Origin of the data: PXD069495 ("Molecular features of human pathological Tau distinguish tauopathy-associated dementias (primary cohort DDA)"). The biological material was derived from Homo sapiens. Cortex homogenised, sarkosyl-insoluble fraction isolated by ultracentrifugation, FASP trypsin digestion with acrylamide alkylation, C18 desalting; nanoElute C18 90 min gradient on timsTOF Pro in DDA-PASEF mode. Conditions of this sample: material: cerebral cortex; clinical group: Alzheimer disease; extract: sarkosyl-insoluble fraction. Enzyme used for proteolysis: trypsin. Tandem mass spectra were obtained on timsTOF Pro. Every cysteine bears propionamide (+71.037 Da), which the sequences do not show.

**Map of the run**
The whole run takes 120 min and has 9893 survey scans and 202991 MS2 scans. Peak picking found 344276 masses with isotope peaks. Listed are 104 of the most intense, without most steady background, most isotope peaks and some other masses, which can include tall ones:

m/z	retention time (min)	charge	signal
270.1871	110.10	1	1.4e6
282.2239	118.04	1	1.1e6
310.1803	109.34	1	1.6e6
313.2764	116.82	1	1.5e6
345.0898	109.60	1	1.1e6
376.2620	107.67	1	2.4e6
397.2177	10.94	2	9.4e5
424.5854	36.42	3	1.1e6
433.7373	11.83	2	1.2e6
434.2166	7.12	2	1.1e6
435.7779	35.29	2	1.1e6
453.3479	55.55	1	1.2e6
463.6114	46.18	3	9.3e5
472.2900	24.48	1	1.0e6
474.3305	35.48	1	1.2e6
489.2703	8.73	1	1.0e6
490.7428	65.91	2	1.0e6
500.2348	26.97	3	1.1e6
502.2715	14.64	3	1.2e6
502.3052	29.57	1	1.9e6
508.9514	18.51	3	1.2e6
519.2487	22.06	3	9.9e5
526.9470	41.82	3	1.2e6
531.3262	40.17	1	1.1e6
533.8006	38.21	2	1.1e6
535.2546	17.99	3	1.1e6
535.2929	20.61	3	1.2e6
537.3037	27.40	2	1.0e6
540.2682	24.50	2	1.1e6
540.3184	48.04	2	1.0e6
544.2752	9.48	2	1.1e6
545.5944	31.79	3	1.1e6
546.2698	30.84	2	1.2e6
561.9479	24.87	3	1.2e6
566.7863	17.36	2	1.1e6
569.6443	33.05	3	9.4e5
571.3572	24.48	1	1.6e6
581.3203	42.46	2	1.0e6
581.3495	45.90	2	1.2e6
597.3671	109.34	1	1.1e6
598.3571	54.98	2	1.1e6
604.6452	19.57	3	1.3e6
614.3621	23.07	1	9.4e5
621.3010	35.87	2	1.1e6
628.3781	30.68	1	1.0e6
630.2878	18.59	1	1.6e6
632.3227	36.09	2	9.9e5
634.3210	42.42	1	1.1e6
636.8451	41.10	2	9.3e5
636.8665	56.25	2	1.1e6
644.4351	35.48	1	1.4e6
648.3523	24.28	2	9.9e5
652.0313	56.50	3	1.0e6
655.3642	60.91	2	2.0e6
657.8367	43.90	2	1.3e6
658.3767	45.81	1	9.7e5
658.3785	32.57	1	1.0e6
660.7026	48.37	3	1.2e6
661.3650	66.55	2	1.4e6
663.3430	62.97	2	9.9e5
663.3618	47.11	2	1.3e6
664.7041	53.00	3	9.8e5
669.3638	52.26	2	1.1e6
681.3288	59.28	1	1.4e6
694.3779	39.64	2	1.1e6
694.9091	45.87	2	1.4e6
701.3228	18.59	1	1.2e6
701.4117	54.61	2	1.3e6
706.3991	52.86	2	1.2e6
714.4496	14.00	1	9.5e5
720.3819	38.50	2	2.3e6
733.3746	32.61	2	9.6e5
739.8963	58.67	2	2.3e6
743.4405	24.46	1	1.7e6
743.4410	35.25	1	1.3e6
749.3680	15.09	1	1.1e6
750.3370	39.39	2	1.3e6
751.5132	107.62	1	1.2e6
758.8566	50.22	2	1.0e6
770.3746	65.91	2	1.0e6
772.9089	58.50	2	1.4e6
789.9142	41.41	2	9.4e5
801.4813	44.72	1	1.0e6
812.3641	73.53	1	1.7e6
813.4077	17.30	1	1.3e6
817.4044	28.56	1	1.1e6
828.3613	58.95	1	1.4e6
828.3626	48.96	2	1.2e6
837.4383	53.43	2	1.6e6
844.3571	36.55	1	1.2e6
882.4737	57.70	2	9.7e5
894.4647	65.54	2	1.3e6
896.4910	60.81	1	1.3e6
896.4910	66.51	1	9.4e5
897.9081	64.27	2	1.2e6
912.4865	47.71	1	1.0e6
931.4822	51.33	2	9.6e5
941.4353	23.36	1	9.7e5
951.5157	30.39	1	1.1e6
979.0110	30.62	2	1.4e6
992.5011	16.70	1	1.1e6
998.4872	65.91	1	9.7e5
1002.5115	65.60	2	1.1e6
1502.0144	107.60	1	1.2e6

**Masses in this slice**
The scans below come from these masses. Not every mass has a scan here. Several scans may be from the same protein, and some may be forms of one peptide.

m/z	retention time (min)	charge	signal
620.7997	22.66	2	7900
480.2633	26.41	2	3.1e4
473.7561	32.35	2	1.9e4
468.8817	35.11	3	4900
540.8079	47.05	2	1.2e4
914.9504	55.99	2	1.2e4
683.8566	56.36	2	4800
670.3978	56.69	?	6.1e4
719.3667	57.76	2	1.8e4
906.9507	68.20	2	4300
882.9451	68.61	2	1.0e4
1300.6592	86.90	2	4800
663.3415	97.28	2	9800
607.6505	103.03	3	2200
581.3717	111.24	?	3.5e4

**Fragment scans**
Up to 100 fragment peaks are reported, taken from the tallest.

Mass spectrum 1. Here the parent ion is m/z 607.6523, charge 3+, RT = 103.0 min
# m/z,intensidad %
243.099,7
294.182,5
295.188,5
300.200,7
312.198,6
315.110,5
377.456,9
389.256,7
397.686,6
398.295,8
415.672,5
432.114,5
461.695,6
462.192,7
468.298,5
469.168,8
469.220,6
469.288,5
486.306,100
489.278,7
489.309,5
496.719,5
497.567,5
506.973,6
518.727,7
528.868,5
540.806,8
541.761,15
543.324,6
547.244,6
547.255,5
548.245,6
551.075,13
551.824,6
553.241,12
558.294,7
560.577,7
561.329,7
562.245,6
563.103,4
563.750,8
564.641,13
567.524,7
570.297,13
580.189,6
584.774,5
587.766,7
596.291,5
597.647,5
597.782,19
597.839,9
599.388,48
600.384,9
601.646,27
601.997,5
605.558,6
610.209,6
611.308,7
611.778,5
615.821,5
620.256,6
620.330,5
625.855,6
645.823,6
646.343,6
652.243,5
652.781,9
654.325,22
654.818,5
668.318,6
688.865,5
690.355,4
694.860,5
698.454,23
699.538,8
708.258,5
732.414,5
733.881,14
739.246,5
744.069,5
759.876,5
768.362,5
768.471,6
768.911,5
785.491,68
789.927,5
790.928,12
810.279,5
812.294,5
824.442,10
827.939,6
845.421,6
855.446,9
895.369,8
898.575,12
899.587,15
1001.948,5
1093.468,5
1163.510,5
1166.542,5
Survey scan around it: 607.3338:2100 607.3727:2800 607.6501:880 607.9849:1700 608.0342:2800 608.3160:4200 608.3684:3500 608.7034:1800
Matched peaks: y(3) 389.256 | y(4) 486.306 | y(5) 599.388 | y(5)^2 300.200 | y(6) 698.454 | y(7) 785.491 | y(8) 898.575 | b(5) 610.209 | b(6) 739.246 | b(7) 810.279 | y(4)-18 468.298 | y(7)-17 768.471 | parent-18^3 601.646
Ranked matches:
- AELS[Phospho]EEALLSVLPTIR [90%]
Source protein: Ubiquitin carboxyl-terminal hydrolase 5 (USP5, P45974)

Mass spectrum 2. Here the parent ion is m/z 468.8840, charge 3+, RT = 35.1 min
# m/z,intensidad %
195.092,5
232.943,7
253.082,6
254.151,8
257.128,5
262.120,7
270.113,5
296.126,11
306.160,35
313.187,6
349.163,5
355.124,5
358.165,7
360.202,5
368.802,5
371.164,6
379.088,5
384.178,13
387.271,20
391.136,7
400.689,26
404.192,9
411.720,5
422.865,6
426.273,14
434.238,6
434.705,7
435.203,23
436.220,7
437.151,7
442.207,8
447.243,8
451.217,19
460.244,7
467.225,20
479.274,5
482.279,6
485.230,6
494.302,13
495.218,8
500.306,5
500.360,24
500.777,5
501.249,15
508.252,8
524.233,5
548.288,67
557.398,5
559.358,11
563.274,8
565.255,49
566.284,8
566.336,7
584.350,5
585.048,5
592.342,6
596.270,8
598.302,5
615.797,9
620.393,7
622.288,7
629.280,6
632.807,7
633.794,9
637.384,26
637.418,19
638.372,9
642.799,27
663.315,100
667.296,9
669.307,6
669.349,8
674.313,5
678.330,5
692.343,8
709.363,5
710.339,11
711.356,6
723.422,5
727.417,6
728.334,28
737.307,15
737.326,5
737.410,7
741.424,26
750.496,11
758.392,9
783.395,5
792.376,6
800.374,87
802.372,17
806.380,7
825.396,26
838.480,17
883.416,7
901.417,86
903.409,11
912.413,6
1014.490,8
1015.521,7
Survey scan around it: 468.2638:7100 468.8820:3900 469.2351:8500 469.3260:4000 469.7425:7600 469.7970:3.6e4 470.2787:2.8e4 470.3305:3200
Matched peaks: y(2) 306.160 | y(3) 435.203 | y(4) 548.288 | y(5) 663.315 | y(6) 800.374 | y(6)^2 400.689 | y(7) 901.417 | y(7)^2 451.217 | y(8) 1014.490 | y(10)^2 615.797 | b(3) 391.136 | y(7)-18 883.416 | y(7)-18^2 442.207 | y(9)-18^2 563.274 | int LTHD 467.225 | int HDLE 495.218
Ranked matches:
- CSELTHDLEMR [99%]
Source protein: Coiled-coil domain-containing 92B (CCDC92B, A0A8I5KY20)

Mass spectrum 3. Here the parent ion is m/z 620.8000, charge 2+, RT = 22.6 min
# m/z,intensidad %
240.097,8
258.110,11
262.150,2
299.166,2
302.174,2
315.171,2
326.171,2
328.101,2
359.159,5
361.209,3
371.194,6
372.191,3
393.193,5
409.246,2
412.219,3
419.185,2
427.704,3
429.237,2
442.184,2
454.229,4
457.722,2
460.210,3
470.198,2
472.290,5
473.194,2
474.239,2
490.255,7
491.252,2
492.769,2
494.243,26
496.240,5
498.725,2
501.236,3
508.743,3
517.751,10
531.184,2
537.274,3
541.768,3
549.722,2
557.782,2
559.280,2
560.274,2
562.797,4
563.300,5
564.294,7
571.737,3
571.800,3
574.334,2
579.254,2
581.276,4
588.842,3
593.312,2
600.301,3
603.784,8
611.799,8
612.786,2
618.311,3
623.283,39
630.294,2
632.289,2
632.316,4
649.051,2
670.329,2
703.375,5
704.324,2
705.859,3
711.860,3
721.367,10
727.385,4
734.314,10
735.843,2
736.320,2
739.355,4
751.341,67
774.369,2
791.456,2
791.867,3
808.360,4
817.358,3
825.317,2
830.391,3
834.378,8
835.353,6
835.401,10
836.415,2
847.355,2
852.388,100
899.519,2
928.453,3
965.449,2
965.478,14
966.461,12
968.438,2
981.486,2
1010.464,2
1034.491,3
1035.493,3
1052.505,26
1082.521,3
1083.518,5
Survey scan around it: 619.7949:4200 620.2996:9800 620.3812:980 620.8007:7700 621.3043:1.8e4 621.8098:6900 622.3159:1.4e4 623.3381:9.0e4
Matched peaks: y(2) 262.150 | y(3) 393.193 | y(4) 494.243 | y(5) 623.283 | y(6) 751.341 | y(7) 852.388 | y(8) 965.478 | y(9) 1052.505 | b(5) 490.255 | b(6) 618.311 | y(6)-17 734.314 | y(7)-18 834.378 | y(7)-17 835.353 | y(8)-18^2 474.239 | y(9)-18 1034.491 | y(9)-17 1035.493 | y(9)-18^2 517.751 | b(3)-18 258.110 | b(4)-18 371.194 | b(6)-18 600.301 | b(8)-18 830.391 | parent-18^2 611.799 | int TSI 302.174 | int TQE 359.159
Ranked matches:
- STSITQETMSR [99%]
Source protein: Microtubule-associated protein RP/EB family member 2 (MAPRE2, Q15555)

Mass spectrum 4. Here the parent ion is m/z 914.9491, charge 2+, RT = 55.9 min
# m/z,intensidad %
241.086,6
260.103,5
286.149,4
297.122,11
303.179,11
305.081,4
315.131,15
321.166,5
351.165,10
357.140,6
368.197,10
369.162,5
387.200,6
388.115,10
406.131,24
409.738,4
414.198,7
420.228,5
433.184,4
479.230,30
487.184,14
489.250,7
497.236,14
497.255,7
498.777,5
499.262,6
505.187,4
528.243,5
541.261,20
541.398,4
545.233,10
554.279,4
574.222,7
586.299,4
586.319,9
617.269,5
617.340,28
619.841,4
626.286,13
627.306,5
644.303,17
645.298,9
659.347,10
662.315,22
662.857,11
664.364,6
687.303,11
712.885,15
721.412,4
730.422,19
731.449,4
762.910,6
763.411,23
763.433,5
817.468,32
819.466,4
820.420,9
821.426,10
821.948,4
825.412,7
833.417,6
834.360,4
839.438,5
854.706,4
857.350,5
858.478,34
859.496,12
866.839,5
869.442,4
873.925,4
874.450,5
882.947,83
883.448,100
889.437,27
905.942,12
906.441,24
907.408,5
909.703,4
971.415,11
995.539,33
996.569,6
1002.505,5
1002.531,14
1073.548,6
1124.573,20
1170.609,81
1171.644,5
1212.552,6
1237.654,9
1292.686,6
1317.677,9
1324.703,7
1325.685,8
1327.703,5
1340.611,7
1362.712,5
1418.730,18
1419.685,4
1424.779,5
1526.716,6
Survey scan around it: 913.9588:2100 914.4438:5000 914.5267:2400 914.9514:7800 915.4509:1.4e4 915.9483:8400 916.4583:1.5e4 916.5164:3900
Matched peaks: y(2) 303.179 | y(5) 617.340 | y(6) 730.422 | y(7) 858.478 | y(8) 995.539 | y(9) 1124.573 | y(10) 1237.654 | y(11) 1324.703 | y(11)^2 662.857 | y(13)^2 762.910 | y(14)^2 820.420 | b(2) 305.081 | b(3) 406.131 | b(4) 505.187 | b(7) 834.360 | b(8) 971.415 | b(10) 1212.552 | b(11) 1340.611 | b(13) 1526.716 | y(2)-17 286.149 | y(9)-17^2 554.279 | b(3)-18 388.115 | b(4)-18 487.184 | b(5)-18 574.222 | b(6)-18 687.303 | parent-64^2 882.947 | parent-18^2 905.942 | parent-17^2 906.441 | parent-64^2 13C 883.448
Ranked matches:
- [Acetyl]-M[Oxidation]DTVSLEHQIQSVQR [99%]
Source protein: Coiled-coil domain-containing 92B (CCDC92B, A0A8I5KY20)

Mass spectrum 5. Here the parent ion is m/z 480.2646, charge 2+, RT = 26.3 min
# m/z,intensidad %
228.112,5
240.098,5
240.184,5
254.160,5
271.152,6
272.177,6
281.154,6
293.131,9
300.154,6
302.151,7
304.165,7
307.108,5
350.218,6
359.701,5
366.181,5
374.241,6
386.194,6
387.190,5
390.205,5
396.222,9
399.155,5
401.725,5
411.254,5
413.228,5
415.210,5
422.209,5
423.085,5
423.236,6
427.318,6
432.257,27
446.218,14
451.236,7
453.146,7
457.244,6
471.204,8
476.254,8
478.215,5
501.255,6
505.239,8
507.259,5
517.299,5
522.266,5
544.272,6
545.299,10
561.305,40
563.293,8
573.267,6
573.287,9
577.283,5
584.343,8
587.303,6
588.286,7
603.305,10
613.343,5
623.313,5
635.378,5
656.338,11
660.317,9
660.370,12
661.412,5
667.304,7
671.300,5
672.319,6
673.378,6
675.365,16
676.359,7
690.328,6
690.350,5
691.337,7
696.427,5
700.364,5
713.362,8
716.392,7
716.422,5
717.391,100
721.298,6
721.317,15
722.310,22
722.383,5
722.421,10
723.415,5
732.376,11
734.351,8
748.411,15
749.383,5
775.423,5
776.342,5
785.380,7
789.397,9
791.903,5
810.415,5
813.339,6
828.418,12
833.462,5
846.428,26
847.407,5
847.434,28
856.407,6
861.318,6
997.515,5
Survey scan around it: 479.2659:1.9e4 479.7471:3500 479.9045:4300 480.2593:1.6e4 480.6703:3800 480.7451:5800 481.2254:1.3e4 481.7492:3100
Matched peaks: y(2) 304.165 | y(3) 432.257 | y(4) 561.305 | y(4)^2 281.154 | y(5) 660.370 | y(6) 717.391 | y(7) 846.428 | b(3) 300.154 | y(4)-17 544.272 | y(6)-17 700.364 | y(7)-18 828.418 | y(7)-17^2 415.210 | int EKE 387.190 | y(7) 13C 847.434
Ranked matches:
- LEGVEKER [99%]
Source protein: Microtubule-associated protein RP/EB family member 2 (MAPRE2, Q15555)

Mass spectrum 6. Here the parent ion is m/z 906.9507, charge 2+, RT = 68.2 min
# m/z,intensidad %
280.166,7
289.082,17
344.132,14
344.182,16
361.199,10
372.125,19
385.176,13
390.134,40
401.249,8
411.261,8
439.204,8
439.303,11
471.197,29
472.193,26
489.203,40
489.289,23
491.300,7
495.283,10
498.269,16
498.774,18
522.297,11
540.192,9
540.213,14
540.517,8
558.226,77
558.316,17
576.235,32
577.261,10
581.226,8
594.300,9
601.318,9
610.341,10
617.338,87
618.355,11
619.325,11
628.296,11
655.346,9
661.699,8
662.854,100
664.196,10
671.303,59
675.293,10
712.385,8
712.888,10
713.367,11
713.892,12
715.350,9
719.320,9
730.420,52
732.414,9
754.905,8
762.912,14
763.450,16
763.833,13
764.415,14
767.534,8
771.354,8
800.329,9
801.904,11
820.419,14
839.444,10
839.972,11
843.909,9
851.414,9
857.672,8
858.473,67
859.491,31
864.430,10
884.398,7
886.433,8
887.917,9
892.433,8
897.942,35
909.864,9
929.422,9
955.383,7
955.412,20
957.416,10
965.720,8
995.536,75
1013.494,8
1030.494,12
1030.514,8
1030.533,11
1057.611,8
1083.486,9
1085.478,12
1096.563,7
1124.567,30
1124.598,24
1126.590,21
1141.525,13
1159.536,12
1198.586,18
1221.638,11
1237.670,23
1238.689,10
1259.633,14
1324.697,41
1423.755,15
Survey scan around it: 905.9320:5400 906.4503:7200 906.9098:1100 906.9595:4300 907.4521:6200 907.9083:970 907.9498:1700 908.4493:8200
Relative to scan 4, the neutral mass is about 16.00 Da lighter. The peaks in common include scan 4's y(7), y(8), y(9), y(10), y(11), y(11)^2, y(13)^2 and y(14)^2. Shifted by that mass: scan 4's b(2) to 289.082, b(3) to 390.134, b(8) to 955.412.
Matched peaks: y(5) 617.338 | y(6) 730.420 | y(7) 858.473 | y(8) 995.536 | y(8)^2 498.269 | y(9) 1124.567 | y(10) 1237.670 | y(10)^2 619.325 | y(11) 1324.697 | y(11)^2 662.854 | y(12) 1423.755 | y(12)^2 712.385 | y(13)^2 762.912 | y(14)^2 820.419 | b(2) 289.082 | b(3) 390.134 | b(4) 489.203 | b(5) 576.235 | b(8) 955.412 | b(9) 1083.486 | y(10)-18^2 610.341 | b(3)-18 372.125 | b(4)-18 471.197 | b(5)-18 558.226 | b(6)-18 671.303 | parent-18^2 897.942 | y(8)^2 13C 498.774 | y(12)^2 13C 712.888
Ranked matches:
- [Acetyl]-MDTVSLEHQIQSVQR [99%]
Source protein: Coiled-coil domain-containing 92B (CCDC92B, A0A8I5KY20)

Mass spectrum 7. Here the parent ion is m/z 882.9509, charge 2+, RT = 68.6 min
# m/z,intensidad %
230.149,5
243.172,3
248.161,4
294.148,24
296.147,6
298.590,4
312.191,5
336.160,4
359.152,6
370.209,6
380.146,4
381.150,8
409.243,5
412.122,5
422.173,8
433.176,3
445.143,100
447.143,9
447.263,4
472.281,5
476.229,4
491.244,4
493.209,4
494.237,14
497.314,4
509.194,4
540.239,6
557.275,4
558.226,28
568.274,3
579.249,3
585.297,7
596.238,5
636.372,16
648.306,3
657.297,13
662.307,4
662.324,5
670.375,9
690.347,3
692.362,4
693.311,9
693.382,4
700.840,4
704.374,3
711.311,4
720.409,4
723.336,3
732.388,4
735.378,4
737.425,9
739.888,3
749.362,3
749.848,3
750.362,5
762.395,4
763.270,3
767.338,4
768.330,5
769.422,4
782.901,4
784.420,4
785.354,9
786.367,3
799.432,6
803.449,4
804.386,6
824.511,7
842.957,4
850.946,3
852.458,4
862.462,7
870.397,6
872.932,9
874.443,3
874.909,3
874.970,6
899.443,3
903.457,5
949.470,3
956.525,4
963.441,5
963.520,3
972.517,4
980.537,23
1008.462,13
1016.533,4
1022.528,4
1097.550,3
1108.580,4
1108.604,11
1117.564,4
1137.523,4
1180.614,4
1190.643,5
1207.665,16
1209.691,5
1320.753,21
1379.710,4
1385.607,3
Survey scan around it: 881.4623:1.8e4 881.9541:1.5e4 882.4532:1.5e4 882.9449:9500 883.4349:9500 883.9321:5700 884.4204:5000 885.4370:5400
Matched peaks: no assignments
Ranked matches: no peptide assigned

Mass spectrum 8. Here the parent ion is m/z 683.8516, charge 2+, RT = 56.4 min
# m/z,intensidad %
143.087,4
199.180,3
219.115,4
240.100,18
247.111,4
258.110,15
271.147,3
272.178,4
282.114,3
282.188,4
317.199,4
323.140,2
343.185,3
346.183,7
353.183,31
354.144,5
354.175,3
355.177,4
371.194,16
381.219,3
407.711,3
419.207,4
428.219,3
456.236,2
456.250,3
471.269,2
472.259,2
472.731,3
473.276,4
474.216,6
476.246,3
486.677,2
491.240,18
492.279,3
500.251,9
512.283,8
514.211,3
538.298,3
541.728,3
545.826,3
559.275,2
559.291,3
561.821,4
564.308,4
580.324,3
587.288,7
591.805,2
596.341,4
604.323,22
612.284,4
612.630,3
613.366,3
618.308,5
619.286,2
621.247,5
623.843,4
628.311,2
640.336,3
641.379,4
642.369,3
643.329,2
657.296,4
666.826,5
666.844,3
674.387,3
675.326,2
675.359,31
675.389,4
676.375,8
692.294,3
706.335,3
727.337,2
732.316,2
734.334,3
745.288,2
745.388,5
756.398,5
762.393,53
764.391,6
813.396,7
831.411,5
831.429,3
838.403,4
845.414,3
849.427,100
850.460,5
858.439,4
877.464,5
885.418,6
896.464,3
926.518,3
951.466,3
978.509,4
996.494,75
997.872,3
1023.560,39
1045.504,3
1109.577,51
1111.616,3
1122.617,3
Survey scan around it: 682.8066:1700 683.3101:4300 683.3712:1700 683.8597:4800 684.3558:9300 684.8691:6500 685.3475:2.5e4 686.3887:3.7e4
Matched peaks: y(4) 491.240 | y(5) 604.323 | y(6) 675.359 | y(7) 762.393 | y(8) 849.427 | y(9) 996.494 | y(10) 1109.577 | b(2) 258.110 | b(3) 371.194 | y(4)-17 474.216 | y(8)-18 831.411 | b(2)-18 240.100 | b(3)-18 353.183 | b(4)-18 500.251 | b(5)-18 587.288 | b(8)-18 858.439 | parent-17^2 675.326
Ranked matches:
- EQLFSSALCAAR [99%]
Source protein: Chronophin (PDXP, Q96GD0)

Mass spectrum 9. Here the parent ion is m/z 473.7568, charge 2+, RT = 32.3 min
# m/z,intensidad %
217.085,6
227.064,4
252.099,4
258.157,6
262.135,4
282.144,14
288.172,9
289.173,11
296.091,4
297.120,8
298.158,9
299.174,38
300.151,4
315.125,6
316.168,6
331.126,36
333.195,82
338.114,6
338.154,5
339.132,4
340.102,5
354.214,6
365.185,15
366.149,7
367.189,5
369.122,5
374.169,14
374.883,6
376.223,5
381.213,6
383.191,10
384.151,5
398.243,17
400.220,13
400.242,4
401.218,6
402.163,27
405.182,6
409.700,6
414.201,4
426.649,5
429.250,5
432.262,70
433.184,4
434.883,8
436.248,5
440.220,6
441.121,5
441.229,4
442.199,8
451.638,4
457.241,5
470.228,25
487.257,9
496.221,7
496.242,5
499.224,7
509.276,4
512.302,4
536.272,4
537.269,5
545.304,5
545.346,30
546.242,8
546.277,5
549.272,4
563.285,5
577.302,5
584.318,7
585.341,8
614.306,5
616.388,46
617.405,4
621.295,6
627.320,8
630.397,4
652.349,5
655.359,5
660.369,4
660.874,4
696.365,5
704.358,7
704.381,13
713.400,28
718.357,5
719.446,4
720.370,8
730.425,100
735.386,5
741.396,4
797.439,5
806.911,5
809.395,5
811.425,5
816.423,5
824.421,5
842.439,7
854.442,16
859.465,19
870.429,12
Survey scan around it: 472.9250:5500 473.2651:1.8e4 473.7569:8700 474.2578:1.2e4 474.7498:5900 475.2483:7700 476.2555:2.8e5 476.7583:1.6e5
Matched peaks: y(2) 333.195 | y(3) 432.262 | y(4) 545.346 | y(5) 616.388 | y(6) 730.425 | y(7) 859.465 | b(2) 217.085 | b(3) 331.126 | b(4) 402.163 | b(6) 614.306 | y(2)-17 316.168 | y(6)-17 713.400 | y(7)-17 842.439 | b(4)-18 384.151 | a(4) 374.169 | int NAI 299.174 | int NAIV 398.243
Ranked matches:
- SENAIVWK [99%]
Source protein: AP-2 complex subunit mu (AP2M1, Q96CW1)

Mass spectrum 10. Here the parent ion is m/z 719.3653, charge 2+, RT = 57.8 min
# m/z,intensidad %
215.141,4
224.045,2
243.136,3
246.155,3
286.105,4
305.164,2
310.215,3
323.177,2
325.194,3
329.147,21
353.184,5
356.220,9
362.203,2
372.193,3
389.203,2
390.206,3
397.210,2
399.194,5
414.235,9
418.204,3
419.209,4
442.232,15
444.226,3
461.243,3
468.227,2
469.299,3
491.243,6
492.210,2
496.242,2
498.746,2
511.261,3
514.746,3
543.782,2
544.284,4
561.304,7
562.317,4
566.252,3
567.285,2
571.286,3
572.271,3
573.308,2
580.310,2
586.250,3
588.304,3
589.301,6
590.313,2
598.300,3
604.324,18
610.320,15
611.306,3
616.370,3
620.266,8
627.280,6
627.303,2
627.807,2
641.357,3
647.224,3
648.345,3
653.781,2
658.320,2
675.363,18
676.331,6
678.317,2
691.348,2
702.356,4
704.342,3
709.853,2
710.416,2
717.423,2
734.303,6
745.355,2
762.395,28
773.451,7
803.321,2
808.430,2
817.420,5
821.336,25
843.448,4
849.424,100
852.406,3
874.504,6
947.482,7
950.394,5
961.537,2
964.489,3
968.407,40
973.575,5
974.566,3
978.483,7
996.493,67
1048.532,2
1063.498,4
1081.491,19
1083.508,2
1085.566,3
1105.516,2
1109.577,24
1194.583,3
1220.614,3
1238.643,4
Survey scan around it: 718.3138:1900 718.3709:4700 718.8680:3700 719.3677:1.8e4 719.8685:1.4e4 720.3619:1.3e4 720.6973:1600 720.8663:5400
Against scan 8, this peptide measures about 71.03 Da heavier. Recurring here: that scan's y(4), y(5), y(6), y(7), y(8), y(9) and y(10). Moved by the same mass: that scan's b(2) to 329.147 (b(3) here), b(3) to 442.232 (b(4) here).
Matched peaks: y(2) 246.155 | y(4) 491.243 | y(5) 604.324 | y(6) 675.363 | y(7) 762.395 | y(8) 849.424 | y(9) 996.493 | y(9)^2 498.746 | y(10) 1109.577 | b(3) 329.147 | b(4) 442.232 | b(5) 589.301 | b(6) 676.331 | b(9) 947.482 | y(9)-18 978.483 | y(11)-17 1220.614 | y(11)-18^2 610.320 | b(5)-18 571.286 | b(5)-17 572.271 | b(6)-18 658.320 | b(7)-18 745.355 | a(4) 414.235 | a(5) 561.304
Ranked matches:
- AEQLFSSALCAAR [99%]
Source protein: Chronophin (PDXP, Q96GD0)

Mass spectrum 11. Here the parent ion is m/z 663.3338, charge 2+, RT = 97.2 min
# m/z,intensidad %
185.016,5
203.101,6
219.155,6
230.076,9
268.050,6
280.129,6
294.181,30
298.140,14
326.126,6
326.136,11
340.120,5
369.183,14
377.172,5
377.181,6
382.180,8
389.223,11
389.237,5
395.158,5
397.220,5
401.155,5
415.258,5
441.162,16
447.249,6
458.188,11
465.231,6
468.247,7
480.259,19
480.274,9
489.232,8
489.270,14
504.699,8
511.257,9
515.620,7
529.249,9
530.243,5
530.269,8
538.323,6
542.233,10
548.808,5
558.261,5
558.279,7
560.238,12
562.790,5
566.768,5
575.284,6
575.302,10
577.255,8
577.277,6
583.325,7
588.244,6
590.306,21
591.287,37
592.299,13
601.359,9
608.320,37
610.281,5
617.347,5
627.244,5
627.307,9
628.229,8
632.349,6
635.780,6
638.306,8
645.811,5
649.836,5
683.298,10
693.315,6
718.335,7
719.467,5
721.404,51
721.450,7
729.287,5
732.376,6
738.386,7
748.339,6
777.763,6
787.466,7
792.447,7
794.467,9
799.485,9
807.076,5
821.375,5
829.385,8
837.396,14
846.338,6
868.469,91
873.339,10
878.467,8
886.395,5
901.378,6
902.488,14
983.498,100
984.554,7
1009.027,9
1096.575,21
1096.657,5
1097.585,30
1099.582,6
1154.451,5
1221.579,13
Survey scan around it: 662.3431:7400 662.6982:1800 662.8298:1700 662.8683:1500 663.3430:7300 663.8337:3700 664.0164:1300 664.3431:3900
Matched peaks: y(2) 294.181 | y(3) 480.259 | y(4) 608.320 | y(5) 721.404 | y(6) 868.469 | y(7) 983.498 | y(8) 1096.575 | b(2) 230.076 | b(4) 458.188 | b(6) 718.335 | y(4)-18 590.306 | y(4)-17 591.287 | b(3)-17 326.136 | b(4)-17 441.162 | b(7)-17 829.385 | int LDFI 489.270
Ranked matches:
- DNLDFIQWFK [99%]
Source protein: Microtubule-associated protein RP/EB family member 2 (MAPRE2, Q15555)

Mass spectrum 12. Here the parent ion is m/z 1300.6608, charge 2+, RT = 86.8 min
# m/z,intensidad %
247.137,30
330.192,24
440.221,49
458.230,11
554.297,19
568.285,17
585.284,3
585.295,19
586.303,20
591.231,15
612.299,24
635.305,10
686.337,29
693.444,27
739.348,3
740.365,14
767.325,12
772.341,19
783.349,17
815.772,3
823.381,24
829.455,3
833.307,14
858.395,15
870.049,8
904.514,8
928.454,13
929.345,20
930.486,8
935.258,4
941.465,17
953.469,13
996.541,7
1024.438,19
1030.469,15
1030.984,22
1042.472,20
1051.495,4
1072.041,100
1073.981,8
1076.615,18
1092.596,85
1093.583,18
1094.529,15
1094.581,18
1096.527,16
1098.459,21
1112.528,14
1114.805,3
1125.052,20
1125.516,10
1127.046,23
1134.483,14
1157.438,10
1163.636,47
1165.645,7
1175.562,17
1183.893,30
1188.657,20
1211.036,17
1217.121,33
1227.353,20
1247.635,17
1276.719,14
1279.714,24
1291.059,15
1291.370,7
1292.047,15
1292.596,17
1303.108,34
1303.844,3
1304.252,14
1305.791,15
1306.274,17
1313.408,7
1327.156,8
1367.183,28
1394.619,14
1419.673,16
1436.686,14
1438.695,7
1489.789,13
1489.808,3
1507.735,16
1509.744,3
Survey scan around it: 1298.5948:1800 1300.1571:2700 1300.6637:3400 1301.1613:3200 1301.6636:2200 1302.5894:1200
Matched peaks: y(5) 585.284 | y(6) 686.337 | y(10) 1092.596 | y(11) 1163.636 | y(12) 1276.719 | y(17)^2 930.486 | y(20)^2 1072.041 | b(5) 458.230 | b(7) 612.299 | b(11) 1112.528 | b(5)-18 440.221 | b(14)-18 1419.673
Ranked matches:
- GTGLQ[Deamidated]PGEEELPDIAPPLVTPDEPK [35%]
- GTGLQPGEEELPDIAPPLVTPDEPK as its M+1 isotope [20%]
- anything else [45%]
Deamidation and a 13C precursor both add about 1 Da.
Source protein: Ubiquitin carboxyl-terminal hydrolase 5 (USP5, P45974), if the peptide is right

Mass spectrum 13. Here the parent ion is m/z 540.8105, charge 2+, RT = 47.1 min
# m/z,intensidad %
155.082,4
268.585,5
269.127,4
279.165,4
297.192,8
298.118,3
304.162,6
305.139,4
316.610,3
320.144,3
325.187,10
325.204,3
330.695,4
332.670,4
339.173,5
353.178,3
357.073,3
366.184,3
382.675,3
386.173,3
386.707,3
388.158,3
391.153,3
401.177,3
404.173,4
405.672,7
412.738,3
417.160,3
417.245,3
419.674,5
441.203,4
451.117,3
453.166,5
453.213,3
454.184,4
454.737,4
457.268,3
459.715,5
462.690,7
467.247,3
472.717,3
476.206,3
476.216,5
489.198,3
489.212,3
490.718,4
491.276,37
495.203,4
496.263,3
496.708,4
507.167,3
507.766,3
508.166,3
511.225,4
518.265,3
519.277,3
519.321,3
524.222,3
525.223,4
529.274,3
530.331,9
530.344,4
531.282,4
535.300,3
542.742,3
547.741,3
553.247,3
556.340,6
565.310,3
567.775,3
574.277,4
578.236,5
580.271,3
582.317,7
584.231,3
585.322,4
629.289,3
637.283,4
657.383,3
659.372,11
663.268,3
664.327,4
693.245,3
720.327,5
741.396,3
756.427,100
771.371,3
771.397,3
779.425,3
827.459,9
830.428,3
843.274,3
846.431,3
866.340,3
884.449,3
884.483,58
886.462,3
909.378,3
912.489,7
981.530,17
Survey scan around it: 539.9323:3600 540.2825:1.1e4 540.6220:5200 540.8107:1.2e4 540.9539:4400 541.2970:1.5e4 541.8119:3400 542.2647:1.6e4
Matched peaks: y(2) 304.162 | y(3) 417.245 | y(4) 530.331 | y(5) 659.372 | y(6) 756.427 | y(7) 827.459 | y(8) 884.483 | y(9) 981.530 | y(9)^2 491.276 | b(4) 325.187 | a(4) 297.192 | int PG 155.082 | int PELLE 582.317
Ranked matches:
- VPGAPELLER [99%]
Source protein: Chronophin (PDXP, Q96GD0)

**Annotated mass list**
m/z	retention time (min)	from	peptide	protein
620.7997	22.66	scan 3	STSITQETMSR	MAPRE2
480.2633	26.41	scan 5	LEGVEKER	MAPRE2
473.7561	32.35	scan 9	SENAIVWK	AP2M1
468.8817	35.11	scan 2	CSELTHDLEMR	CCDC92B
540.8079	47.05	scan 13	VPGAPELLER	PDXP
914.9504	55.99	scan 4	[Acetyl]-M[Oxidation]DTVSLEHQIQSVQR	CCDC92B
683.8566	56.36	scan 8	EQLFSSALCAAR	PDXP
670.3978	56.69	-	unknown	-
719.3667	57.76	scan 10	AEQLFSSALCAAR	PDXP
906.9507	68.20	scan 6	[Acetyl]-MDTVSLEHQIQSVQR	CCDC92B
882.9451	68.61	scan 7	unknown	-
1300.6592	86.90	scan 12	GTGLQ[Deamidated]PGEEELPDIAPPLVTPDEPK (only a guess)	USP5, if the peptide is right
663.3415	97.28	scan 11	DNLDFIQWFK	MAPRE2
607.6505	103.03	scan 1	AELS[Phospho]EEALLSVLPTIR	USP5
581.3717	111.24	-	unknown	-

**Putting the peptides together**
- Scans 2, 4 and 6: 2 peptides of Coiled-coil domain-containing 92B (CCDC92B, A0A8I5KY20). These scans cover residues 1-15 and 42-52 of its 255 residues.
- Scans 3, 5 and 11: 3 peptides of Microtubule-associated protein RP/EB family member 2 (MAPRE2, Q15555). These scans cover residues 50-60, 146-155 and 258-265 of its 327 residues.
- Scans 8, 10 and 13: 3 peptides of Chronophin (PDXP, Q96GD0). These scans cover residues 37-46 and 82-94 of its 296 residues.